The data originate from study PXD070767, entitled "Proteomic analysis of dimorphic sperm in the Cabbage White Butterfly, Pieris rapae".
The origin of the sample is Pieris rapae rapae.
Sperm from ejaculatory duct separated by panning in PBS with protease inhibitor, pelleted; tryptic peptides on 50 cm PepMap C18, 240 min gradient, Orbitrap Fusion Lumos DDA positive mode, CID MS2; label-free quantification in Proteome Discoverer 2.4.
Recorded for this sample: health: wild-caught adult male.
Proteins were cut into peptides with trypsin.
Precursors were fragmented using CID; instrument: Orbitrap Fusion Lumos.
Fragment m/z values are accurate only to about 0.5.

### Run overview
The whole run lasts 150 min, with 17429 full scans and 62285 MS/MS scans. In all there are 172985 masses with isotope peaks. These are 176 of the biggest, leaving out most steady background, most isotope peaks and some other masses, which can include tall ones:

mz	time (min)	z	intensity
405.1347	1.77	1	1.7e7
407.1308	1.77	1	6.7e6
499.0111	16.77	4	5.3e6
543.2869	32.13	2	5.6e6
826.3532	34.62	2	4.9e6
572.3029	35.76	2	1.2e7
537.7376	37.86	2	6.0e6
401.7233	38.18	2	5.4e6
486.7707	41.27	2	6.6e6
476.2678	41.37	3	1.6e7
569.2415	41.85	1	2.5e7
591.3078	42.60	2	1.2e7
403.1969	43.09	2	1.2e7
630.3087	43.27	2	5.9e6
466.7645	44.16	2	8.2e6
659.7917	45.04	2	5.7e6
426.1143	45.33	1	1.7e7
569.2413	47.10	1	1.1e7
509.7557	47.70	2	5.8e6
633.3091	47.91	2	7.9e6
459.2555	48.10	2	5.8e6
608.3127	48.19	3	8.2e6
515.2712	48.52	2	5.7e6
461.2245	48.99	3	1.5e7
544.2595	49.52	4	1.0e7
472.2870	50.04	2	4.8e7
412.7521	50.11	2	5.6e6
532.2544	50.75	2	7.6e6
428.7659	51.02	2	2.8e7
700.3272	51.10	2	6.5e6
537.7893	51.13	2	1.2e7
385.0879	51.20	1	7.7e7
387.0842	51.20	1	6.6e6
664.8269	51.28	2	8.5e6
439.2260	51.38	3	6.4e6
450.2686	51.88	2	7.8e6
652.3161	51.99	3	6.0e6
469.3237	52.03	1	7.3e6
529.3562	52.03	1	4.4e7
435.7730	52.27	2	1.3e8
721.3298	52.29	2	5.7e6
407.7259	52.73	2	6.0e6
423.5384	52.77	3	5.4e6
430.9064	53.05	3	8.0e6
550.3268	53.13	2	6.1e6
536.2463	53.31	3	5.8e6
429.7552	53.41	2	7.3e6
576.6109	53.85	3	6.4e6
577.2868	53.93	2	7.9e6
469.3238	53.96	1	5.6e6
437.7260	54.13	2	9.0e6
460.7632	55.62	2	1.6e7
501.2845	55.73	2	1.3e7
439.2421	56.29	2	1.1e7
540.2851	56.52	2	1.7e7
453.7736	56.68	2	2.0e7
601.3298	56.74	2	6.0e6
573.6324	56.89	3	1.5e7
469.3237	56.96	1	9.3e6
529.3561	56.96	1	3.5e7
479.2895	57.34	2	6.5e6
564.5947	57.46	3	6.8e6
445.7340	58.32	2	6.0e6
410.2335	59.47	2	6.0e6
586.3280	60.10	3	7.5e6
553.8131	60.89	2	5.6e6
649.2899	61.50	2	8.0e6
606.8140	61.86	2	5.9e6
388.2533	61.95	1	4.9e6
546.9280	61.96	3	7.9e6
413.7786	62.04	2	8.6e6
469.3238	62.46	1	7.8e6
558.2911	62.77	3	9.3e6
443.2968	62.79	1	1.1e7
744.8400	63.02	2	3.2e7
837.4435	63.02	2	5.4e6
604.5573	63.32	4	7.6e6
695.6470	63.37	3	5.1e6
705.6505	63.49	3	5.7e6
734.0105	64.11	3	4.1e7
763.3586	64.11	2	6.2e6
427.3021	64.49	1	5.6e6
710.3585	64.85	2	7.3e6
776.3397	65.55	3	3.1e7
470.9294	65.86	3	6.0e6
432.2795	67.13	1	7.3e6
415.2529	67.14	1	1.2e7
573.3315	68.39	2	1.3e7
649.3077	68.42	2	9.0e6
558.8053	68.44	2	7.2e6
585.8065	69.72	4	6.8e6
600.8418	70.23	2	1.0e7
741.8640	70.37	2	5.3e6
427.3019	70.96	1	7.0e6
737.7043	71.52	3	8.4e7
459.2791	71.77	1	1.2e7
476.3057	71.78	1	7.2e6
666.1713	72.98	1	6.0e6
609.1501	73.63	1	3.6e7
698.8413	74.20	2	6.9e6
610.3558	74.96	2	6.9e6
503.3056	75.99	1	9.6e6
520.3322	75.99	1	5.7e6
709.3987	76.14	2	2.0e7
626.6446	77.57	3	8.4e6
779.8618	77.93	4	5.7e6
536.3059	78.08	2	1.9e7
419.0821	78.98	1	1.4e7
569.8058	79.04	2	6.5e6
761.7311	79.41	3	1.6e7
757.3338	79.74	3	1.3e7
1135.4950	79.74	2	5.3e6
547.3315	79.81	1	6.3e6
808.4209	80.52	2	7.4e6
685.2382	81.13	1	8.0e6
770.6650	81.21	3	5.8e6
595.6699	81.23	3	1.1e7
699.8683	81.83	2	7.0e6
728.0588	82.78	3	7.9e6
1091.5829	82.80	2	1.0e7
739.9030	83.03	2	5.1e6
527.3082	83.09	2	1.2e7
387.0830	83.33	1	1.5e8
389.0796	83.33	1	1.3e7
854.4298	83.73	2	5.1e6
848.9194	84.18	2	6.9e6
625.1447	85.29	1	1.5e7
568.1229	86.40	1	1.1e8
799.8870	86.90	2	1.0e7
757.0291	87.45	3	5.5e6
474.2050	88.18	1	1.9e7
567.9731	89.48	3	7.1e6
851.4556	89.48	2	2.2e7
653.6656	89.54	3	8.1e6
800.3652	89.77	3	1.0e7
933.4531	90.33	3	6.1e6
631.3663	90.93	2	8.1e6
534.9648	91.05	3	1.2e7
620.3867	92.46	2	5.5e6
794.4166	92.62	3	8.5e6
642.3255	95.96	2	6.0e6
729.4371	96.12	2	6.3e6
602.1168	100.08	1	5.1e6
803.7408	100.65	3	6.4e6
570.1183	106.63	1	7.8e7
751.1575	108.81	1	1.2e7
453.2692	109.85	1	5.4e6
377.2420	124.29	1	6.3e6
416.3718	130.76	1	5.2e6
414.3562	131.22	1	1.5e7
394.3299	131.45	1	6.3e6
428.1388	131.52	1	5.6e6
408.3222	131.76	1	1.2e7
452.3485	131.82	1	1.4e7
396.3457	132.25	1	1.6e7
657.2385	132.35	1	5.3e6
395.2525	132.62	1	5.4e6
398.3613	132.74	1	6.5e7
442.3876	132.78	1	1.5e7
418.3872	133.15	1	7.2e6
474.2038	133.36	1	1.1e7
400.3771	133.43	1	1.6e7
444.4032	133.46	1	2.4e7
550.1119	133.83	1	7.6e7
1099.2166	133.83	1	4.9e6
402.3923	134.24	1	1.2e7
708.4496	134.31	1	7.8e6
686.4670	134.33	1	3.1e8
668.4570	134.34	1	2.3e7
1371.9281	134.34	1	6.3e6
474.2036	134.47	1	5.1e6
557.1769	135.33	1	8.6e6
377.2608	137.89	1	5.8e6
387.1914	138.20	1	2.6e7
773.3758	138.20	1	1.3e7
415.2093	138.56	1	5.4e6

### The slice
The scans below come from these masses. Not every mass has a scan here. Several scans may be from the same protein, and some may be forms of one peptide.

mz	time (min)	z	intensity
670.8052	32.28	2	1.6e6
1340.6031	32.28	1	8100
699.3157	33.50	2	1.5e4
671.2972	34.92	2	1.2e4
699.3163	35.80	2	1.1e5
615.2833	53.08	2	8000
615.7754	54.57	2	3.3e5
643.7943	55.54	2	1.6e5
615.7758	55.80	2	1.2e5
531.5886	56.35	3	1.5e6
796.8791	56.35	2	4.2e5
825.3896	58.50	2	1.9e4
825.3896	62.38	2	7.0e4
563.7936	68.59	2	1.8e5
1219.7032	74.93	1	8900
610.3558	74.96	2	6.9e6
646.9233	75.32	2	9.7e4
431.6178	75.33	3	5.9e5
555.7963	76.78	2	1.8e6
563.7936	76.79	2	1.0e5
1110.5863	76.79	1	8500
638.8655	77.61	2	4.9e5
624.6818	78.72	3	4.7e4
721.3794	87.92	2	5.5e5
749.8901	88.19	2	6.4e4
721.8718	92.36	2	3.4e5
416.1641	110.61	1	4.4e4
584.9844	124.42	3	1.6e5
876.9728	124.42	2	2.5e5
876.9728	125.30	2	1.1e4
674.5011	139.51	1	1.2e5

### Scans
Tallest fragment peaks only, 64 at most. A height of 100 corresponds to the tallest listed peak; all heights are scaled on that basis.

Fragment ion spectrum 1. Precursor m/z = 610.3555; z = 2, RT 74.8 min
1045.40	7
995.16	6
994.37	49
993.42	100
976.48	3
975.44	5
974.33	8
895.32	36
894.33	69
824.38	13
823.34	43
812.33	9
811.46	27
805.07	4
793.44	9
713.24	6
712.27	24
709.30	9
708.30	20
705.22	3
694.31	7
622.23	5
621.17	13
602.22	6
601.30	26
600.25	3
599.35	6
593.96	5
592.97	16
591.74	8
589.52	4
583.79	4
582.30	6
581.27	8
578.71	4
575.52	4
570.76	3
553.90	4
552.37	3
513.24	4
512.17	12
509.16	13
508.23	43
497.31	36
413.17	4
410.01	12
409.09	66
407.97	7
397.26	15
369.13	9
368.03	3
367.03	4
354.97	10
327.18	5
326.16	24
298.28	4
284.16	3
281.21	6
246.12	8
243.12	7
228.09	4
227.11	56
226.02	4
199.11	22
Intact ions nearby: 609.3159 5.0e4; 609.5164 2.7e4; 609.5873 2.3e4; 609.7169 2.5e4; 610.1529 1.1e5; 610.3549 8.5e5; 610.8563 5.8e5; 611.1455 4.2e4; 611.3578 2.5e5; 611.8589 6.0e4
Fragment annotation: 246.12 [y(2) +AR], 409.09 [y(3) +Y], 508.23 [y(4) +V], 621.17 [y(5) +L], 708.30 [y(6) +S], 823.34 [y(7) +D], 894.33 [y(8) +A], 993.42 [y(9) +V], 497.31 [y(9)++], 553.90 [y(10)++ +L], 227.11 [b(2) +LL], 326.16 [b(3) +V], 397.26 [b(4) +A], 512.17 [b(5) +D], 599.35 [b(6) +S], 712.27 [b(7) +L], 811.46 [b(8) +V], 974.33 [b(9) +Y], 1045.40 [b(10) +A], 581.27 [b(6)-H2O], 694.31 [b(7)-H2O], 793.44 [b(8)-H2O], 199.11 [a(2)], 298.28 [a(3)], 369.13 [a(4)], 601.30 [p-H2O++], 410.01 [y(3) M+1], 509.16 [y(4) M+1], 513.24 [b(5) M+1], 600.25 [b(6) M+1], 622.23 [y(5) M+1], 709.30 [y(6) M+1], 713.24 [b(7) M+1], 812.33 [b(8) M+1], 824.38 [y(7) M+1], 895.32 [y(8) M+1], 994.37 [y(9) M+1]
Top candidate: LLVADSLVYAR
ID confidence: 99%

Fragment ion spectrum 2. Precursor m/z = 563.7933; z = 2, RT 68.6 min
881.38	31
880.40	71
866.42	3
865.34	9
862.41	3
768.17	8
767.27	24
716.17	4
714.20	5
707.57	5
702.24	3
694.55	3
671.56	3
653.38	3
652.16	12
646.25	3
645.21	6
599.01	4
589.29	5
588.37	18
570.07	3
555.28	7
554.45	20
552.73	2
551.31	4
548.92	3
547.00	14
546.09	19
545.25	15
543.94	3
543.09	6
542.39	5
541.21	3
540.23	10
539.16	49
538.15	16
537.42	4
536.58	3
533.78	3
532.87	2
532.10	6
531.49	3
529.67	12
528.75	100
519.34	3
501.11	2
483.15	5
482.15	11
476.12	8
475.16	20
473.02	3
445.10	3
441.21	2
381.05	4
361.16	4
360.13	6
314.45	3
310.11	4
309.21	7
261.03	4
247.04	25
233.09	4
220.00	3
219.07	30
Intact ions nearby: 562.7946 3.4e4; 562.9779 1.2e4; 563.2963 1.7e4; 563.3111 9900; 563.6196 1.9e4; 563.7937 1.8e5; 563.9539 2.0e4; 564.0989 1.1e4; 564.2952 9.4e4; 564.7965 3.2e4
Fragment annotation: 381.05 [y(3) +M(ox)SK], 482.15 [y(4) +T], 539.16 [y(5) +G], 652.16 [y(6) +I], 767.27 [y(7) +D], 880.40 [y(8) +I], 247.04 [b(2) +FV], 360.13 [b(3) +I], 475.16 [b(4) +D], 588.37 [b(5) +I], 645.21 [b(6) +G], 862.41 [y(8)-H2O], 219.07 [a(2)], 865.34 [a(8)], 476.12 [b(4) M+1], 483.15 [y(4) M+1], 540.23 [y(5) M+1], 589.29 [b(5) M+1], 646.25 [b(6) M+1], 768.17 [y(7) M+1], 881.38 [y(8) M+1]
Top candidate: FVIDIGTM(ox)SK
ID confidence: 99%

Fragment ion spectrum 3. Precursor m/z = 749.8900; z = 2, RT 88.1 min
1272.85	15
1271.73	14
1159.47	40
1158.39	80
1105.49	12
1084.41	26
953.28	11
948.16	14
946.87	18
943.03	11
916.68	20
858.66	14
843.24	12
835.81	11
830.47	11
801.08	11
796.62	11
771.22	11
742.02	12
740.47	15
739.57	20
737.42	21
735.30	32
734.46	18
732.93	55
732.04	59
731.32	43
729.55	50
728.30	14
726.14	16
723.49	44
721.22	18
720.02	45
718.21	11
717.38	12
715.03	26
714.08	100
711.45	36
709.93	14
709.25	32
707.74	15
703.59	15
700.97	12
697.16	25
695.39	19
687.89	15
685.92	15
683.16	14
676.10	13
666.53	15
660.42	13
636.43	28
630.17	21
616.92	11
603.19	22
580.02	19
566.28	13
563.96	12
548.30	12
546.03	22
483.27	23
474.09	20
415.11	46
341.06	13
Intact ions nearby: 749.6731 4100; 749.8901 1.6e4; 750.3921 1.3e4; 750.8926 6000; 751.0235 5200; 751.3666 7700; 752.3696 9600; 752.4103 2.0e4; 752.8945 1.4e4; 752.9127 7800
Fragment annotation: 415.11 [y(4)], 546.03 [y(5) +M], 948.16 [y(8) +C(cam)EL], 1158.39 [y(10) +PL], 636.43 [y(11)++ +L], 341.06 [b(3) +(cam)-GIL], 711.45 [b(6) +PLC(cam)], 953.28 [b(8) +EL], 1084.41 [b(9) +M], 771.22 [y(7)-NH3], 1159.47 [y(10) M+1]
Top candidate: (cam)-GILPLC(cam)ELMPNGK
ID confidence: 50%
Competing matches: anything else, probability 50%

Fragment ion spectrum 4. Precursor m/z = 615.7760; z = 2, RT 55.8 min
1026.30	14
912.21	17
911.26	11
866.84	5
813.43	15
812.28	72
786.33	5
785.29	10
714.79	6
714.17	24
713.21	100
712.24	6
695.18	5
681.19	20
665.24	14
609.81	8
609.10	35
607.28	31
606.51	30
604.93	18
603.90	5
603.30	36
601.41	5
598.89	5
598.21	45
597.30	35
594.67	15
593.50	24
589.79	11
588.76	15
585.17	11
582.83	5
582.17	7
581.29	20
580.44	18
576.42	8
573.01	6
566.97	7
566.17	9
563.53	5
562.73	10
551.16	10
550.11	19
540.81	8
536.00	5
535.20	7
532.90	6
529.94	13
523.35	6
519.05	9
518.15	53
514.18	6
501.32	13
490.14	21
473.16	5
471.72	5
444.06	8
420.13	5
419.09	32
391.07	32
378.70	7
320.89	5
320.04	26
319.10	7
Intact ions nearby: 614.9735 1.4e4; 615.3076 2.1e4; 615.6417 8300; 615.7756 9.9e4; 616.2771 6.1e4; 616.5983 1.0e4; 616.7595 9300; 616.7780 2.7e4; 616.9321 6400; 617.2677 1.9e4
Fragment annotation: 319.10 [y(3) +N(deam)GK], 550.11 [y(5) +C(cam)A], 713.21 [y(6) +Y], 812.28 [y(7) +V], 911.26 [y(8) +V], 1026.30 [y(9) +D], 320.04 [b(3) +FGD], 419.09 [b(4) +V], 518.15 [b(5) +V], 681.19 [b(6) +Y], 912.21 [b(8) +C(cam)A], 695.18 [y(6)-H2O], 391.07 [a(4)], 490.14 [a(5)], 606.51 [p-H2O++], 420.13 [b(4) M+1], 519.05 [b(5) M+1], 714.17 [y(6) M+1], 813.43 [y(7) M+1]
Top candidate: FGDVVYC(cam)AN(deam)GK
ID confidence: 95%

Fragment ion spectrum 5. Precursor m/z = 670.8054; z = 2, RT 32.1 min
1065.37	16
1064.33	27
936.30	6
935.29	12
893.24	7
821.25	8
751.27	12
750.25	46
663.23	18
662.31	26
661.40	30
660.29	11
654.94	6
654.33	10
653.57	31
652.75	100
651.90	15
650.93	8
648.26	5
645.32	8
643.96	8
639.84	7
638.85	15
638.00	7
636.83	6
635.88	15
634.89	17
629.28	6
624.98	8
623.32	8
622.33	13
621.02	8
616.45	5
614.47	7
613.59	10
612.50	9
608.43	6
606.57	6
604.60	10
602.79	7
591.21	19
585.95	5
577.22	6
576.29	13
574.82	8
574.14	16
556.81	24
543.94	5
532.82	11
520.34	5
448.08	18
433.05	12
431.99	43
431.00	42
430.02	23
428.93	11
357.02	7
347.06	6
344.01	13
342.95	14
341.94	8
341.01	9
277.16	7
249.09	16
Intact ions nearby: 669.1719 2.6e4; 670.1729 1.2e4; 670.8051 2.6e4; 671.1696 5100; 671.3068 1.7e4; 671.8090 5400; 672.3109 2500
Fragment annotation: 347.06 [y(3) +GDR], 448.08 [y(4) +T], 576.29 [y(5) +Q], 750.25 [y(7) +SS], 821.25 [y(8) +A], 935.29 [y(9) +N], 1064.33 [y(10) +E], 532.82 [y(10)++], 277.16 [b(2) +YI], 520.34 [b(4) +EN], 591.21 [b(5) +A], 893.24 [b(8) +SSQ], 645.32 [y(6)-H2O], 574.14 [b(5)-NH3], 660.29 [b(6)-H2O], 249.09 [a(2)], 577.22 [y(5) M+1], 751.27 [y(7) M+1], 936.30 [y(9) M+1], 1065.37 [y(10) M+1]
Top candidate: YIENASSQTGDR
ID confidence: 99%

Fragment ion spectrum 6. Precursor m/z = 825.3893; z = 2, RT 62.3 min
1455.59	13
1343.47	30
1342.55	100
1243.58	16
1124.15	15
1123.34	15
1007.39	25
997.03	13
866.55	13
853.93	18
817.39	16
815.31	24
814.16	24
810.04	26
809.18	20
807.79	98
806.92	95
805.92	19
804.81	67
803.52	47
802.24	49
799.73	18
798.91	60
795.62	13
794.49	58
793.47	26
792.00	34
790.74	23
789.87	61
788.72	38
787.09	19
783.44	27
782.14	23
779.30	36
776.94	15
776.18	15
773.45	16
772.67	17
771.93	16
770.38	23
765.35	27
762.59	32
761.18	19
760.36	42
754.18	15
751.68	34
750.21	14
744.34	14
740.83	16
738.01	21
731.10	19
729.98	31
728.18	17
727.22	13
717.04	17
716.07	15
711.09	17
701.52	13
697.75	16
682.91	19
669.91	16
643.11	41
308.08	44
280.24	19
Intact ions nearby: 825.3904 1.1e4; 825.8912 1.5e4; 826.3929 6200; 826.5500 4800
Fragment annotation: 1007.39 [y(9)], 1342.55 [y(12) +YGD], 1455.59 [y(13) +I], 728.18 [y(13)++], 308.08 [b(2) +(cam)-HI], 643.11 [b(5) +YGD], 1243.58 [b(11)], 809.18 [b(7)-H2O], 1343.47 [y(12) M+1]
Top candidate: (cam)-HIYGDSPNC(cam)AAFLK
ID confidence: 40%
Competing matches: anything else, probability 60%

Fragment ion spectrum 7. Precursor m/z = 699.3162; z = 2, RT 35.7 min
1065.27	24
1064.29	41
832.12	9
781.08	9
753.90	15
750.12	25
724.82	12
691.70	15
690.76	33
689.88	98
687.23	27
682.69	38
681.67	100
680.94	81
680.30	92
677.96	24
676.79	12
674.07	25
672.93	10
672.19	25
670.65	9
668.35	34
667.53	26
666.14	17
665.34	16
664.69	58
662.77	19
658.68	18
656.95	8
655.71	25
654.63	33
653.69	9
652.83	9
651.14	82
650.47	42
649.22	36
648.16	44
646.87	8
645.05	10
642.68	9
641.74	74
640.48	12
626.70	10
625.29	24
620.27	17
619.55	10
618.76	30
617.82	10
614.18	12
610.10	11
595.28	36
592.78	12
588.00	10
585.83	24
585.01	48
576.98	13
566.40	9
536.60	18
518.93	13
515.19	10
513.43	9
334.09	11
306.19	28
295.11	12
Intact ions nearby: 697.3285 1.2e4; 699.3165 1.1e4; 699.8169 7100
Fragment annotation: none
Top candidate: unassigned

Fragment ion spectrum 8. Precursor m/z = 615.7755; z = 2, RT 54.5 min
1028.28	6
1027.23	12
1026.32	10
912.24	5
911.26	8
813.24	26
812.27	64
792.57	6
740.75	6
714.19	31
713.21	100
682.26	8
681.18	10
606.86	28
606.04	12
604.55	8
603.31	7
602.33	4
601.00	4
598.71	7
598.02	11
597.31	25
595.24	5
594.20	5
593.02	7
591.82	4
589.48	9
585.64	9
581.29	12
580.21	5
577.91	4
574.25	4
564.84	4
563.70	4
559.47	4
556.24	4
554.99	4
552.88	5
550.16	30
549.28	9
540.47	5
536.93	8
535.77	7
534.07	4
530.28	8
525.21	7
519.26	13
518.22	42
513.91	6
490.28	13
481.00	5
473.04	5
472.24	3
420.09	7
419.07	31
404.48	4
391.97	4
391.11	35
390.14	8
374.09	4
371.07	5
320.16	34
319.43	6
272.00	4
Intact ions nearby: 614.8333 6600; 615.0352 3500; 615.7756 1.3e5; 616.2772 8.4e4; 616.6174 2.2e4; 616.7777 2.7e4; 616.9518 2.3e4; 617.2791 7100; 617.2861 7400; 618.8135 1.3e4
Same precursor as scan 4. Shared peaks include that scan's b(4), b(5), b(6), y(5), y(6), y(7), y(8) and y(9).
Fragment annotation: 390.14 [y(4)], 550.16 [y(5) +C(cam)], 713.21 [y(6) +Y], 812.27 [y(7) +V], 911.26 [y(8) +V], 1026.32 [y(9) +D], 320.16 [b(3) +FGD], 419.07 [b(4) +V], 518.22 [b(5) +V], 681.18 [b(6) +Y], 1027.23 [b(9) +C(cam)AN(deam)], 391.11 [a(4)], 606.86 [p-H2O++], 420.09 [b(4) M+1], 519.26 [b(5) M+1], 714.19 [y(6) M+1], 813.24 [y(7) M+1], 1028.28 [b(9) M+1]
Top candidate: FGDVVYC(cam)AN(deam)GK
ID confidence: 98%

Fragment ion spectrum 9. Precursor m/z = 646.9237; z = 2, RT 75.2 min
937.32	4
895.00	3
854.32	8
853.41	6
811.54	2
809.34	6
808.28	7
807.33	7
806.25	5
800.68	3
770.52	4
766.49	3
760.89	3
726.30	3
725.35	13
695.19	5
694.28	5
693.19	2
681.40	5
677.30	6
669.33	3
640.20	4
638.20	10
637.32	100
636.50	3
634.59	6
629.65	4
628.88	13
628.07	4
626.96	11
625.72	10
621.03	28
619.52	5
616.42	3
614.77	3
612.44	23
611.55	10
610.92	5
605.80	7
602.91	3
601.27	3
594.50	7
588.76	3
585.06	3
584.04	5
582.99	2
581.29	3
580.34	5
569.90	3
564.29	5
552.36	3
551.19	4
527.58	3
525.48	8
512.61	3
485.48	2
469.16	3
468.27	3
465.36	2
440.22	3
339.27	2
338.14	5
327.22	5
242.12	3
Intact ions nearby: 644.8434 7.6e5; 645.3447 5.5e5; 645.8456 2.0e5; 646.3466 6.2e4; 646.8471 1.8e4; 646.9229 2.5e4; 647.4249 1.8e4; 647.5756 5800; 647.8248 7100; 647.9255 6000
Fragment annotation: 612.44 [y(5)], 725.35 [y(6) +L], 611.55 [y(11)++], 327.22 [b(4)], 440.22 [b(5) +L], 681.40 [b(7) +KL], 726.30 [y(6) M+1]
Top candidate: AAALLKLPINIR
ID confidence: 90%

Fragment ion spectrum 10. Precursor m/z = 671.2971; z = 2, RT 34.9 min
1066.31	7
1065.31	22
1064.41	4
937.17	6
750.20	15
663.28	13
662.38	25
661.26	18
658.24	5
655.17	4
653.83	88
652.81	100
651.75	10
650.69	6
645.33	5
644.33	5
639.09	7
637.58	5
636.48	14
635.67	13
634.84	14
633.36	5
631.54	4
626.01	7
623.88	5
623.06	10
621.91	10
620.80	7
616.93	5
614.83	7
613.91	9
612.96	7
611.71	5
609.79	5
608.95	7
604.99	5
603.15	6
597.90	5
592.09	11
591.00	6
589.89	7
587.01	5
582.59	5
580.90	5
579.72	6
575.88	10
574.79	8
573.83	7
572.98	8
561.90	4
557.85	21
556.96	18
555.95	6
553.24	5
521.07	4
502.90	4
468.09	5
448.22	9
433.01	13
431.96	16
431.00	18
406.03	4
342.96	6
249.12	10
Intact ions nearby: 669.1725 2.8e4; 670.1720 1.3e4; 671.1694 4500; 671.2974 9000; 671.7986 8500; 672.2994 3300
Fragment annotation: 448.22 [y(4)], 750.20 [y(7) +SSQ], 1065.31 [y(10) +EN(deam)A], 406.03 [b(3) +YIE], 521.07 [b(4) +N(deam)], 592.09 [b(5) +A], 431.00 [y(4)-NH3], 661.26 [b(6)-H2O], 249.12 [a(2)], 662.38 [p-H2O++], 1066.31 [y(10) M+1]
Top candidate: YIEN(deam)ASSQTGDR
ID confidence: 95%

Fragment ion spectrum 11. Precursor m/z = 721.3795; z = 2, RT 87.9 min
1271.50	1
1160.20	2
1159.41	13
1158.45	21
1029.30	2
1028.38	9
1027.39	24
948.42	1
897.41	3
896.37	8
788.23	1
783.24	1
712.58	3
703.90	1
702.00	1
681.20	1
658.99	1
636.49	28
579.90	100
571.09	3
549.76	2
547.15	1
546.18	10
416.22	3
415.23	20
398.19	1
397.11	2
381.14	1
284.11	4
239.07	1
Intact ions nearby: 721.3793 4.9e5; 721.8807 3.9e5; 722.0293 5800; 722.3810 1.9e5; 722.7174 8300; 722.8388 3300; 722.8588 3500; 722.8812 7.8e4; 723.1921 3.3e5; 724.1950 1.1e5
Fragment annotation: 415.23 [y(4)], 546.18 [y(5) +M], 1158.45 [y(10)], 579.90 [y(10)++], 636.49 [y(11)++ +L], 284.11 [b(3) +GIL], 381.14 [b(4) +P], 896.37 [b(8)], 1027.39 [b(9) +M], 397.11 [y(4)-H2O], 416.22 [y(4) M+1], 547.15 [y(5) M+1], 897.41 [b(8) M+1], 1028.38 [b(9) M+1], 1159.41 [y(10) M+1]
Top candidate: GILPLC(cam)ELMPNGK
ID confidence: 99%

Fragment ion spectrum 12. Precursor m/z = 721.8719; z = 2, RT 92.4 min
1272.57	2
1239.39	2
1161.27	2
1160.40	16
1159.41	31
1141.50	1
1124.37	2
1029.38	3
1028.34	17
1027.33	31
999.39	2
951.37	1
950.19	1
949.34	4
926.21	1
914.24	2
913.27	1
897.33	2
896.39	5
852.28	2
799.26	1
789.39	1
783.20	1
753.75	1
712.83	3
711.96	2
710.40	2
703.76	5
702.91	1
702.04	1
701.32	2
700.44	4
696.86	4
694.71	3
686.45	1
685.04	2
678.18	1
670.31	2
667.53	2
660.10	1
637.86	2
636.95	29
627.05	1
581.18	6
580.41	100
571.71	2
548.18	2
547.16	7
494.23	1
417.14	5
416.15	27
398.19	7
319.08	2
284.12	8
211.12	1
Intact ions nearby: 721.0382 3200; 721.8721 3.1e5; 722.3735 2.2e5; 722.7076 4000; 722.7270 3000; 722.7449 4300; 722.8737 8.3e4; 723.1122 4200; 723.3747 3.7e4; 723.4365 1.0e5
Relative to scan 11, this peptide measures about 0.98 Da heavier. The peaks in common include that scan's b(3), b(8), b(9) and y(11)++.
Fragment annotation: 319.08 [y(3) +N(deam)GK], 416.15 [y(4) +P], 547.16 [y(5) +M], 949.34 [y(8) +C(cam)EL], 1159.41 [y(10) +PL], 580.41 [y(10)++], 1272.57 [y(11) +L], 636.95 [y(11)++], 284.12 [b(3) +GIL], 896.39 [b(8)], 1027.33 [b(9) +M], 1239.39 [b(11) +PN(deam)], 398.19 [y(4)-H2O], 712.83 [p-H2O++], 417.14 [y(4) M+1], 548.18 [y(5) M+1], 897.33 [b(8) M+1], 950.19 [y(8) M+1], 1028.34 [b(9) M+1], 1160.40 [y(10) M+1]
Top candidate: GILPLC(cam)ELMPN(deam)GK
ID confidence: 98%

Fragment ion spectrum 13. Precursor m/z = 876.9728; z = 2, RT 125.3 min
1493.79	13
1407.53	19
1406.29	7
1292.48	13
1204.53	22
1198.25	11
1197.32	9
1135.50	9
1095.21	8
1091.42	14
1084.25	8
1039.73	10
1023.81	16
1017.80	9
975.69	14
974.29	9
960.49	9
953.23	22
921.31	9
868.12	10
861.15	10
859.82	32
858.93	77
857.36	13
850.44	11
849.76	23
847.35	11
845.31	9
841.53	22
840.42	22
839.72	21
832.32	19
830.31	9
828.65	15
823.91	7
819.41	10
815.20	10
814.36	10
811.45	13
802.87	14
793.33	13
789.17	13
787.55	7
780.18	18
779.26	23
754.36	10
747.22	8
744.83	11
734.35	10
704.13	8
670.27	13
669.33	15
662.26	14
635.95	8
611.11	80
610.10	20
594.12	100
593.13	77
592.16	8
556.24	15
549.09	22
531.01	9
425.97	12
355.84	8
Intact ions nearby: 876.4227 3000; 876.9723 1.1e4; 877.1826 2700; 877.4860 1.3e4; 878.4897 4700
Fragment annotation: 549.09 [y(5)], 662.26 [y(6) +L], 793.33 [y(7) +M], 921.31 [y(8) +Q], 556.24 [b(5)], 669.33 [b(6) +I], 832.32 [b(7) +Y], 960.49 [b(8) +Q], 1091.42 [b(9) +M], 1204.53 [b(10) +L], 1493.79 [b(13) +SDS], 811.45 [b(14)++ +K], 814.36 [b(7)-H2O], 868.12 [p-H2O++]
Top candidate: TVIELIYQMLSDSKL
ID confidence: 99%

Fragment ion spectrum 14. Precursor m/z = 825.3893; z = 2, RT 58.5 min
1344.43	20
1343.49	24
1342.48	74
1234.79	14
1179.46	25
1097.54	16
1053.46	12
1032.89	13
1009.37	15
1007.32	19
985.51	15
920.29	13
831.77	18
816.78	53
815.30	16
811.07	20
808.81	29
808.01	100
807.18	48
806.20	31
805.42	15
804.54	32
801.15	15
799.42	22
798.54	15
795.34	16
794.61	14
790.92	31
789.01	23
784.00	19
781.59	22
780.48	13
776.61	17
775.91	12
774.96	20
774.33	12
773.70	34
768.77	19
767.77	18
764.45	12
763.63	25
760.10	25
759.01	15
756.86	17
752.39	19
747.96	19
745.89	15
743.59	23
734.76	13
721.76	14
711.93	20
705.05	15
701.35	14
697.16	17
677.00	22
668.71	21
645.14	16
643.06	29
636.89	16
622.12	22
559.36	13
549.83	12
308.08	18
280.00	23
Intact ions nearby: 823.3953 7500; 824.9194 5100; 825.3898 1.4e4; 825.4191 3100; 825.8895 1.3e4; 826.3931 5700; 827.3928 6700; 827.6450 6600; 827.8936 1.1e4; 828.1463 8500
Fragment annotation: 920.29 [y(8)], 1007.32 [y(9) +S], 1179.46 [y(11) +GD], 1342.48 [y(12) +Y], 308.08 [b(2) +(cam)-HI], 643.06 [b(5) +YGD], 280.00 [a(2)], 816.78 [p-H2O++], 1343.49 [y(12) M+1]
Top candidate: (cam)-HIYGDSPNC(cam)AAFLK
ID confidence: 65%
Competing matches: anything else, probability 35%

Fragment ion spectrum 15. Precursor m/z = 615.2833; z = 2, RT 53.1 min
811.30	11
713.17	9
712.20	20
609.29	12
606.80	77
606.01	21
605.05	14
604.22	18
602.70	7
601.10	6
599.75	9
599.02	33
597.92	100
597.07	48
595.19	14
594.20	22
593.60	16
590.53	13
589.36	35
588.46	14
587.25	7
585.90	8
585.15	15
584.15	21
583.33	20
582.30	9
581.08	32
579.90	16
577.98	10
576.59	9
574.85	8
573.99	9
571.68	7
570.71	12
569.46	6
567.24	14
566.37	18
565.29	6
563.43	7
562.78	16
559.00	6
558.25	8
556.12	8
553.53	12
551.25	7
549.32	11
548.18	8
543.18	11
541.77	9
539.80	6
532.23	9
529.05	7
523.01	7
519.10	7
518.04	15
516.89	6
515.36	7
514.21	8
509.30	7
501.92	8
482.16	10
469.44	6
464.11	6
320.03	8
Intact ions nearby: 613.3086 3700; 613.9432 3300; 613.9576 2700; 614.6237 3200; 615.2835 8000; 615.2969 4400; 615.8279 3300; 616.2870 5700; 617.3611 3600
Fragment annotation: 549.32 [y(5)], 712.20 [y(6) +Y], 811.30 [y(7) +V], 541.77 [y(10)++ +GDV], 320.03 [b(3) +FGD], 713.17 [y(6) M+1]
Top candidate: FGDVVYC(cam)ANGK
ID confidence: 90%

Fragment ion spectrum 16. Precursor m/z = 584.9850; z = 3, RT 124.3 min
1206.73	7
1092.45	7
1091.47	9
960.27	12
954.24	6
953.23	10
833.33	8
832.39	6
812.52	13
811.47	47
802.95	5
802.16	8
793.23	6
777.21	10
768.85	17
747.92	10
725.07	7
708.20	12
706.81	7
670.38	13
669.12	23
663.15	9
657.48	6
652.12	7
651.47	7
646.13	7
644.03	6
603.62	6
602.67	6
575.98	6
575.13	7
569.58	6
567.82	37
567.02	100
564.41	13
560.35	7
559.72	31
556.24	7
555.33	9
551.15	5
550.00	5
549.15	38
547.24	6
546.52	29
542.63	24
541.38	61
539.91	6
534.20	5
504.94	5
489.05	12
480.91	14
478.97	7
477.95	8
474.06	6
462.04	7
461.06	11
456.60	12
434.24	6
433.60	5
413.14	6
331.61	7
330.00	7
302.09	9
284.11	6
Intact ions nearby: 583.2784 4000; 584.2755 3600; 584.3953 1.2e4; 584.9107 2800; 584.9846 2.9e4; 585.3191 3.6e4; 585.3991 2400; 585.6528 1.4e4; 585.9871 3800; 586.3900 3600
Same neutral mass as scan 13, in a different charge state. The peaks in common include scan 13's b(6), b(7), b(8), b(9), b(14)++, y(5) and y(7).
Fragment annotation: 549.15 [y(5)], 331.61 [y(6)++ +L], 793.23 [y(7) +M], 461.06 [y(8)++ +Q], 777.21 [y(13)++], 669.12 [b(6)], 832.39 [b(7) +Y], 960.27 [b(8) +Q], 480.91 [b(8)++], 1091.47 [b(9) +M], 546.52 [b(9)++], 602.67 [b(10)++ +L], 811.47 [b(14)++], 330.00 [y(3)-NH3], 550.00 [y(5) M+1], 1092.45 [b(9) M+1]
Top candidate: TVIELIYQMLSDSKL
ID confidence: 99%

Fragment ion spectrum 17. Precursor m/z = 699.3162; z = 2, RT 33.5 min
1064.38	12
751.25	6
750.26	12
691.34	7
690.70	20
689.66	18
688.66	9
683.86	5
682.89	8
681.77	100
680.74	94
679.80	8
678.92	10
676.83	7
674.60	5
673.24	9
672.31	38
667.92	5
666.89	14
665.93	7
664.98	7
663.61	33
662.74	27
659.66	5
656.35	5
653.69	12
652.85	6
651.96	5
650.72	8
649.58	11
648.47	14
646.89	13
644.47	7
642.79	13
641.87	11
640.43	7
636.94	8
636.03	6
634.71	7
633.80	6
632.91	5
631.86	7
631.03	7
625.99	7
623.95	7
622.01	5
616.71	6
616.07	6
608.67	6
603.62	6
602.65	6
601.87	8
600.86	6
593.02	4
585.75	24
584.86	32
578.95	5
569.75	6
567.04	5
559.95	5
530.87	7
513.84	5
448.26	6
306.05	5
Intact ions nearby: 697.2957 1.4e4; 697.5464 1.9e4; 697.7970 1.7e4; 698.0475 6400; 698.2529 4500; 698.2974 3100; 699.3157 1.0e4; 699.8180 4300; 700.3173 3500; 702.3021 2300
Fragment annotation: 448.26 [y(4)], 663.61 [y(6) +SQ], 750.26 [y(7) +S], 1064.38 [y(10) +ENA], 648.47 [b(5)], 690.70 [p-H2O++], 751.25 [y(7) M+1]
Top candidate: (cam)-YIENASSQTGDR
ID confidence: 40%
Competing matches: anything else, probability 60%

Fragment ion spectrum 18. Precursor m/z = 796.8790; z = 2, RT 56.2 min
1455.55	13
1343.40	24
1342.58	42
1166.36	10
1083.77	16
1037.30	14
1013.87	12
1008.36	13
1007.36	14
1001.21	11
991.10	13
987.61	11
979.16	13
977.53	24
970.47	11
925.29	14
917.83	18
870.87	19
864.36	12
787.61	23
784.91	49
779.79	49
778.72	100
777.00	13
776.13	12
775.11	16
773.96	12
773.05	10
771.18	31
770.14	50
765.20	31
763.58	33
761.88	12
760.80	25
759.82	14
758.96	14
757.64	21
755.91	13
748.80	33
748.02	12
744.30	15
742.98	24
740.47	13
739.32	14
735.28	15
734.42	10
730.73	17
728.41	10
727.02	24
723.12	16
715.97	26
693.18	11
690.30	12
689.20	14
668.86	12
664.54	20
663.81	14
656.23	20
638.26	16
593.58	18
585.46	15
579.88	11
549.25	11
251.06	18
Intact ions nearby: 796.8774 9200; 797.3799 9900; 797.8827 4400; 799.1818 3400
Fragment annotation: 549.25 [y(5)], 1007.36 [y(9)], 1342.58 [y(12) +YGD], 1455.55 [y(13) +I], 728.41 [y(13)++], 251.06 [b(2) +HI], 770.14 [b(7)], 771.18 [b(7) M+1], 1343.40 [y(12) M+1]
Top candidate: HIYGDSPNC(cam)AAFLK
ID confidence: 90%

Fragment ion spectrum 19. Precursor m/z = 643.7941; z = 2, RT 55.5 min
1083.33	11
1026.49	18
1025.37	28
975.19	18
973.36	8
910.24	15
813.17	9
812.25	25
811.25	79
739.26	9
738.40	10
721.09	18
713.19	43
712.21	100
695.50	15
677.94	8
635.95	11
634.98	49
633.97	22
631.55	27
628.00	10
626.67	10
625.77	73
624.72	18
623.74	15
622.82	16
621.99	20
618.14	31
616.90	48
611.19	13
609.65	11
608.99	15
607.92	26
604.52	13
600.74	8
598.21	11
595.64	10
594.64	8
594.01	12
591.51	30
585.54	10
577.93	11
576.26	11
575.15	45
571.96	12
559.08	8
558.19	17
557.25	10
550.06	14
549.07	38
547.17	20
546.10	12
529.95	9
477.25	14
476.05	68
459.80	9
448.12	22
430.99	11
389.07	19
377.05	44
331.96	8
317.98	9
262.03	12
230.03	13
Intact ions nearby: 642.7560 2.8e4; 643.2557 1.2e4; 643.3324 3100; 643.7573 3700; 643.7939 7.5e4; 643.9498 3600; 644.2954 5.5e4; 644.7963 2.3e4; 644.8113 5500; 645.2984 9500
Compared with scan 15, this peptide measures about 57.02 Da heavier. Recurring here: that scan's y(5), y(6) and y(7). Shifted by that mass: scan 15's b(3) to 377.05.
Fragment annotation: 317.98 [y(3) +NGK], 389.07 [y(4) +A], 549.07 [y(5) +C(cam)], 712.21 [y(6) +Y], 811.25 [y(7) +V], 910.24 [y(8) +V], 1025.37 [y(9) +D], 262.03 [b(2) +(cam)-FG], 377.05 [b(3) +D], 476.05 [b(4) +V], 575.15 [b(5) +V], 1083.33 [b(9)], 557.25 [b(5)-H2O], 448.12 [a(4)], 547.17 [a(5)], 634.98 [p-H2O++], 550.06 [y(5) M+1], 576.26 [b(5) M+1], 713.19 [y(6) M+1], 812.25 [y(7) M+1], 1026.49 [y(9) M+1]
Top candidate: (cam)-FGDVVYC(cam)ANGK
ID confidence: 65%
Competing matches: anything else, probability 35%

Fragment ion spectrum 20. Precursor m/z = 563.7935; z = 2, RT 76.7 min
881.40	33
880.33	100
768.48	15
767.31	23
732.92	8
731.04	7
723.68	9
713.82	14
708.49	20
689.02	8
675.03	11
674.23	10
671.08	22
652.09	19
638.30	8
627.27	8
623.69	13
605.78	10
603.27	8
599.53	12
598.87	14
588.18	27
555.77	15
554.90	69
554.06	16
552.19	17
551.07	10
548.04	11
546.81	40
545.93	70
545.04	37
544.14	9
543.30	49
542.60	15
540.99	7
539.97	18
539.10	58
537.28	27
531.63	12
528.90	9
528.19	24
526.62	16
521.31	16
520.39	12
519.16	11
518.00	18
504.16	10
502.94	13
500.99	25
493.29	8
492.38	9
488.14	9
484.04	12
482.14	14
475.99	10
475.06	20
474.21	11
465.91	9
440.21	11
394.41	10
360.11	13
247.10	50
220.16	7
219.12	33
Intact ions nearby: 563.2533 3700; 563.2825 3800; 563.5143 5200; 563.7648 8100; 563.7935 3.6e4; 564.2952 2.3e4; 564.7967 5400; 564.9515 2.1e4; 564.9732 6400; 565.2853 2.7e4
Same precursor as scan 2, but 8 min later. The peaks in common include that scan's b(3), b(4), b(5), y(4), y(5), y(6), y(7) and y(8).
Fragment annotation: 482.14 [y(4)], 539.10 [y(5) +G], 652.09 [y(6) +I], 767.31 [y(7) +D], 880.33 [y(8) +I], 247.10 [b(2) +FV], 360.11 [b(3) +I], 475.06 [b(4) +D], 588.18 [b(5) +I], 627.27 [b(6)-H2O], 219.12 [a(2)], 554.90 [p-H2O++], 539.97 [y(5) M+1], 881.40 [y(8) M+1]
Top candidate: FVIDIGTM(ox)SK
ID confidence: 99%

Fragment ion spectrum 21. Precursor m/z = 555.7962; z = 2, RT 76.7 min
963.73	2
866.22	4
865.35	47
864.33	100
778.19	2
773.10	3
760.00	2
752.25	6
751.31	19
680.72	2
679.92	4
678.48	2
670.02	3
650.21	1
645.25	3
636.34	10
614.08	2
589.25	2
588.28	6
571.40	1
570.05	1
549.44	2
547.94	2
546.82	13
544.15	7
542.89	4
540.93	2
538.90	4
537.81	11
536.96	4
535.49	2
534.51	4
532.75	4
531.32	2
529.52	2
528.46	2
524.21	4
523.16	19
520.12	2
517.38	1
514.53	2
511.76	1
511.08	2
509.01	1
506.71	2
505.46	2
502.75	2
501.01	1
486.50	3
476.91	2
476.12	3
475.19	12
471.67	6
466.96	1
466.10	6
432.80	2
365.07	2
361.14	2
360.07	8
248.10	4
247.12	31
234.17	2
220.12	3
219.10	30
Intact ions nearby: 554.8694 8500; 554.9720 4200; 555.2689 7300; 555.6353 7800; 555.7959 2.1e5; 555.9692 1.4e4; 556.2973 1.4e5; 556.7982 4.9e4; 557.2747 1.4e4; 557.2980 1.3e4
Relative to scan 2, the neutral mass is about 15.99 Da lighter. The peaks in common include that scan's b(2), b(3), b(4), b(5) and b(6). Moved by the same mass: that scan's y(4) to 466.10, y(5) to 523.16, y(6) to 636.34, y(7) to 751.31, y(8) to 864.33.
Fragment annotation: 466.10 [y(4)], 523.16 [y(5) +G], 636.34 [y(6) +I], 751.31 [y(7) +D], 864.33 [y(8) +I], 432.80 [y(8)++], 247.12 [b(2) +FV], 360.07 [b(3) +I], 475.19 [b(4) +D], 588.28 [b(5) +I], 645.25 [b(6) +G], 219.10 [a(2)], 546.82 [p-H2O++], 361.14 [b(3) M+1], 466.96 [y(4) M+1], 476.12 [b(4) M+1], 524.21 [y(5) M+1], 589.25 [b(5) M+1], 752.25 [y(7) M+1], 865.35 [y(8) M+1]
Top candidate: FVIDIGTMSK
ID confidence: 99%

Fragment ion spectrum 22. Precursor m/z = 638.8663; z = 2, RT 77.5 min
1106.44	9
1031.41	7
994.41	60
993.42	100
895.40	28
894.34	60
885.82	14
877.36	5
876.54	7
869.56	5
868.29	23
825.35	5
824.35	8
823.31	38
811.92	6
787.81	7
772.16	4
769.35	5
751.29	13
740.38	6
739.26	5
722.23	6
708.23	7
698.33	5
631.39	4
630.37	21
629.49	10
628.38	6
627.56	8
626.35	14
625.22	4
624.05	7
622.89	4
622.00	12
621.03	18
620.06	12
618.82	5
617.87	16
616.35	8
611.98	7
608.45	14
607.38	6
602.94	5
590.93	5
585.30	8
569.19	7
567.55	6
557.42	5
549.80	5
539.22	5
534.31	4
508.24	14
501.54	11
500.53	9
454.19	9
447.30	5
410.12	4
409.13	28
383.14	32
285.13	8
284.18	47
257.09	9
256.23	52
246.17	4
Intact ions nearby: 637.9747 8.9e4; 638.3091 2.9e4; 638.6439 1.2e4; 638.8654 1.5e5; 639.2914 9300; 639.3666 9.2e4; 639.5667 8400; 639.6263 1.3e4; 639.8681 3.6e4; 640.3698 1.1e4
Relative to scan 1, the neutral mass is about 57.02 Da heavier. The peaks in common include that scan's y(2), y(3), y(4), y(6), y(7), y(8) and y(9). Shifted by that mass: that scan's b(2) to 284.18, b(3) to 383.14, b(4) to 454.19, b(5) to 569.19, b(7) to 769.35.
Fragment annotation: 246.17 [y(2) +AR], 409.13 [y(3) +Y], 508.24 [y(4) +V], 708.23 [y(6) +SL], 823.31 [y(7) +D], 894.34 [y(8) +A], 993.42 [y(9) +V], 1106.44 [y(10) +L], 284.18 [b(2) +(cam)-LL], 383.14 [b(3) +V], 454.19 [b(4) +A], 569.19 [b(5) +D], 769.35 [b(7) +SL], 868.29 [b(8) +V], 1031.41 [b(9) +Y], 751.29 [b(7)-H2O], 256.23 [a(2)], 410.12 [y(3) M+1], 824.35 [y(7) M+1], 895.40 [y(8) M+1], 994.41 [y(9) M+1]
Top candidate: (cam)-LLVADSLVYAR
ID confidence: 75%
Competing matches: anything else, probability 25%

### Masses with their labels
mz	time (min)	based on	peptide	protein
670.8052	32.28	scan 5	YIENASSQTGDR	Cytosol aminopeptidase (A0A821LFF9)
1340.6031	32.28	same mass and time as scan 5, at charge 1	YIENASSQTGDR	Cytosol aminopeptidase (A0A821LFF9)
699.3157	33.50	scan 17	(cam)-YIENASSQTGDR (only a guess)	Cytosol aminopeptidase (A0A821LFF9), if the peptide is right
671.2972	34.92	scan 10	YIEN(deam)ASSQTGDR	Cytosol aminopeptidase (A0A821LFF9)
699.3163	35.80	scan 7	not assigned	-
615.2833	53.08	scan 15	FGDVVYC(cam)ANGK	Cytosol aminopeptidase (A0A821LFF9)
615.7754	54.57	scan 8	FGDVVYC(cam)AN(deam)GK	Cytosol aminopeptidase (A0A821LFF9)
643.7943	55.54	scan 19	(cam)-FGDVVYC(cam)ANGK (uncertain)	Cytosol aminopeptidase (A0A821LFF9), if the peptide is right
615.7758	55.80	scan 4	FGDVVYC(cam)AN(deam)GK	Cytosol aminopeptidase (A0A821LFF9)
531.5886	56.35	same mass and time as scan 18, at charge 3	HIYGDSPNC(cam)AAFLK	Cytosol aminopeptidase (A0A821LFF9)
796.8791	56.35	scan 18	HIYGDSPNC(cam)AAFLK	Cytosol aminopeptidase (A0A821LFF9)
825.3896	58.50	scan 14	(cam)-HIYGDSPNC(cam)AAFLK (uncertain)	Cytosol aminopeptidase (A0A821LFF9), if the peptide is right
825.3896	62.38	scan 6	(cam)-HIYGDSPNC(cam)AAFLK (only a guess)	Cytosol aminopeptidase (A0A821LFF9), if the peptide is right
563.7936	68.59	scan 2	FVIDIGTM(ox)SK	Cytosol aminopeptidase (A0A821LFF9)
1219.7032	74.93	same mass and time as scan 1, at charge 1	LLVADSLVYAR	Cytosol aminopeptidase (A0A821LFF9)
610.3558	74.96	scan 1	LLVADSLVYAR	Cytosol aminopeptidase (A0A821LFF9)
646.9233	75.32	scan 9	AAALLKLPINIR	Cytosol aminopeptidase (A0A821LFF9)
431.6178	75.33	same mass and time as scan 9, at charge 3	AAALLKLPINIR	Cytosol aminopeptidase (A0A821LFF9)
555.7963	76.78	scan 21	FVIDIGTMSK	Cytosol aminopeptidase (A0A821LFF9)
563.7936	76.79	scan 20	FVIDIGTM(ox)SK	Cytosol aminopeptidase (A0A821LFF9)
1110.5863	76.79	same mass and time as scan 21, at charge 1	FVIDIGTMSK	Cytosol aminopeptidase (A0A821LFF9)
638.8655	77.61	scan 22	(cam)-LLVADSLVYAR (uncertain)	Cytosol aminopeptidase (A0A821LFF9), if the peptide is right
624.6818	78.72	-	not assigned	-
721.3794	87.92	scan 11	GILPLC(cam)ELMPNGK	Cytosol aminopeptidase (A0A821LFF9)
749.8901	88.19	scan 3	(cam)-GILPLC(cam)ELMPNGK (only a guess)	Cytosol aminopeptidase (A0A821LFF9), if the peptide is right
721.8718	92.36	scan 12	GILPLC(cam)ELMPN(deam)GK	Cytosol aminopeptidase (A0A821LFF9)
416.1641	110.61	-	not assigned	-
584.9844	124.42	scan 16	TVIELIYQMLSDSKL	Cytosol aminopeptidase (A0A821LFF9)
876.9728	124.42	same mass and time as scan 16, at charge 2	TVIELIYQMLSDSKL	Cytosol aminopeptidase (A0A821LFF9)
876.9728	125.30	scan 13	TVIELIYQMLSDSKL	Cytosol aminopeptidase (A0A821LFF9)
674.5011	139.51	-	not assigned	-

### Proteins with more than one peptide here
- Scans 1, 2, 4, 5, 8, 9, 10, 11, 12, 13, 15, 16, 18, 20 and 21: 8 peptides of Cytosol aminopeptidase (PMACD_LOCUS605, A0A821LFF9, Pieris macdunnoughi). These scans cover residues 328-352, 356-366, 379-389, 395-404, 427-438, 466-479 and 517-531 of its 531 residues. Scans 3, 6, 14, 17, 19 and 22 may belong here too.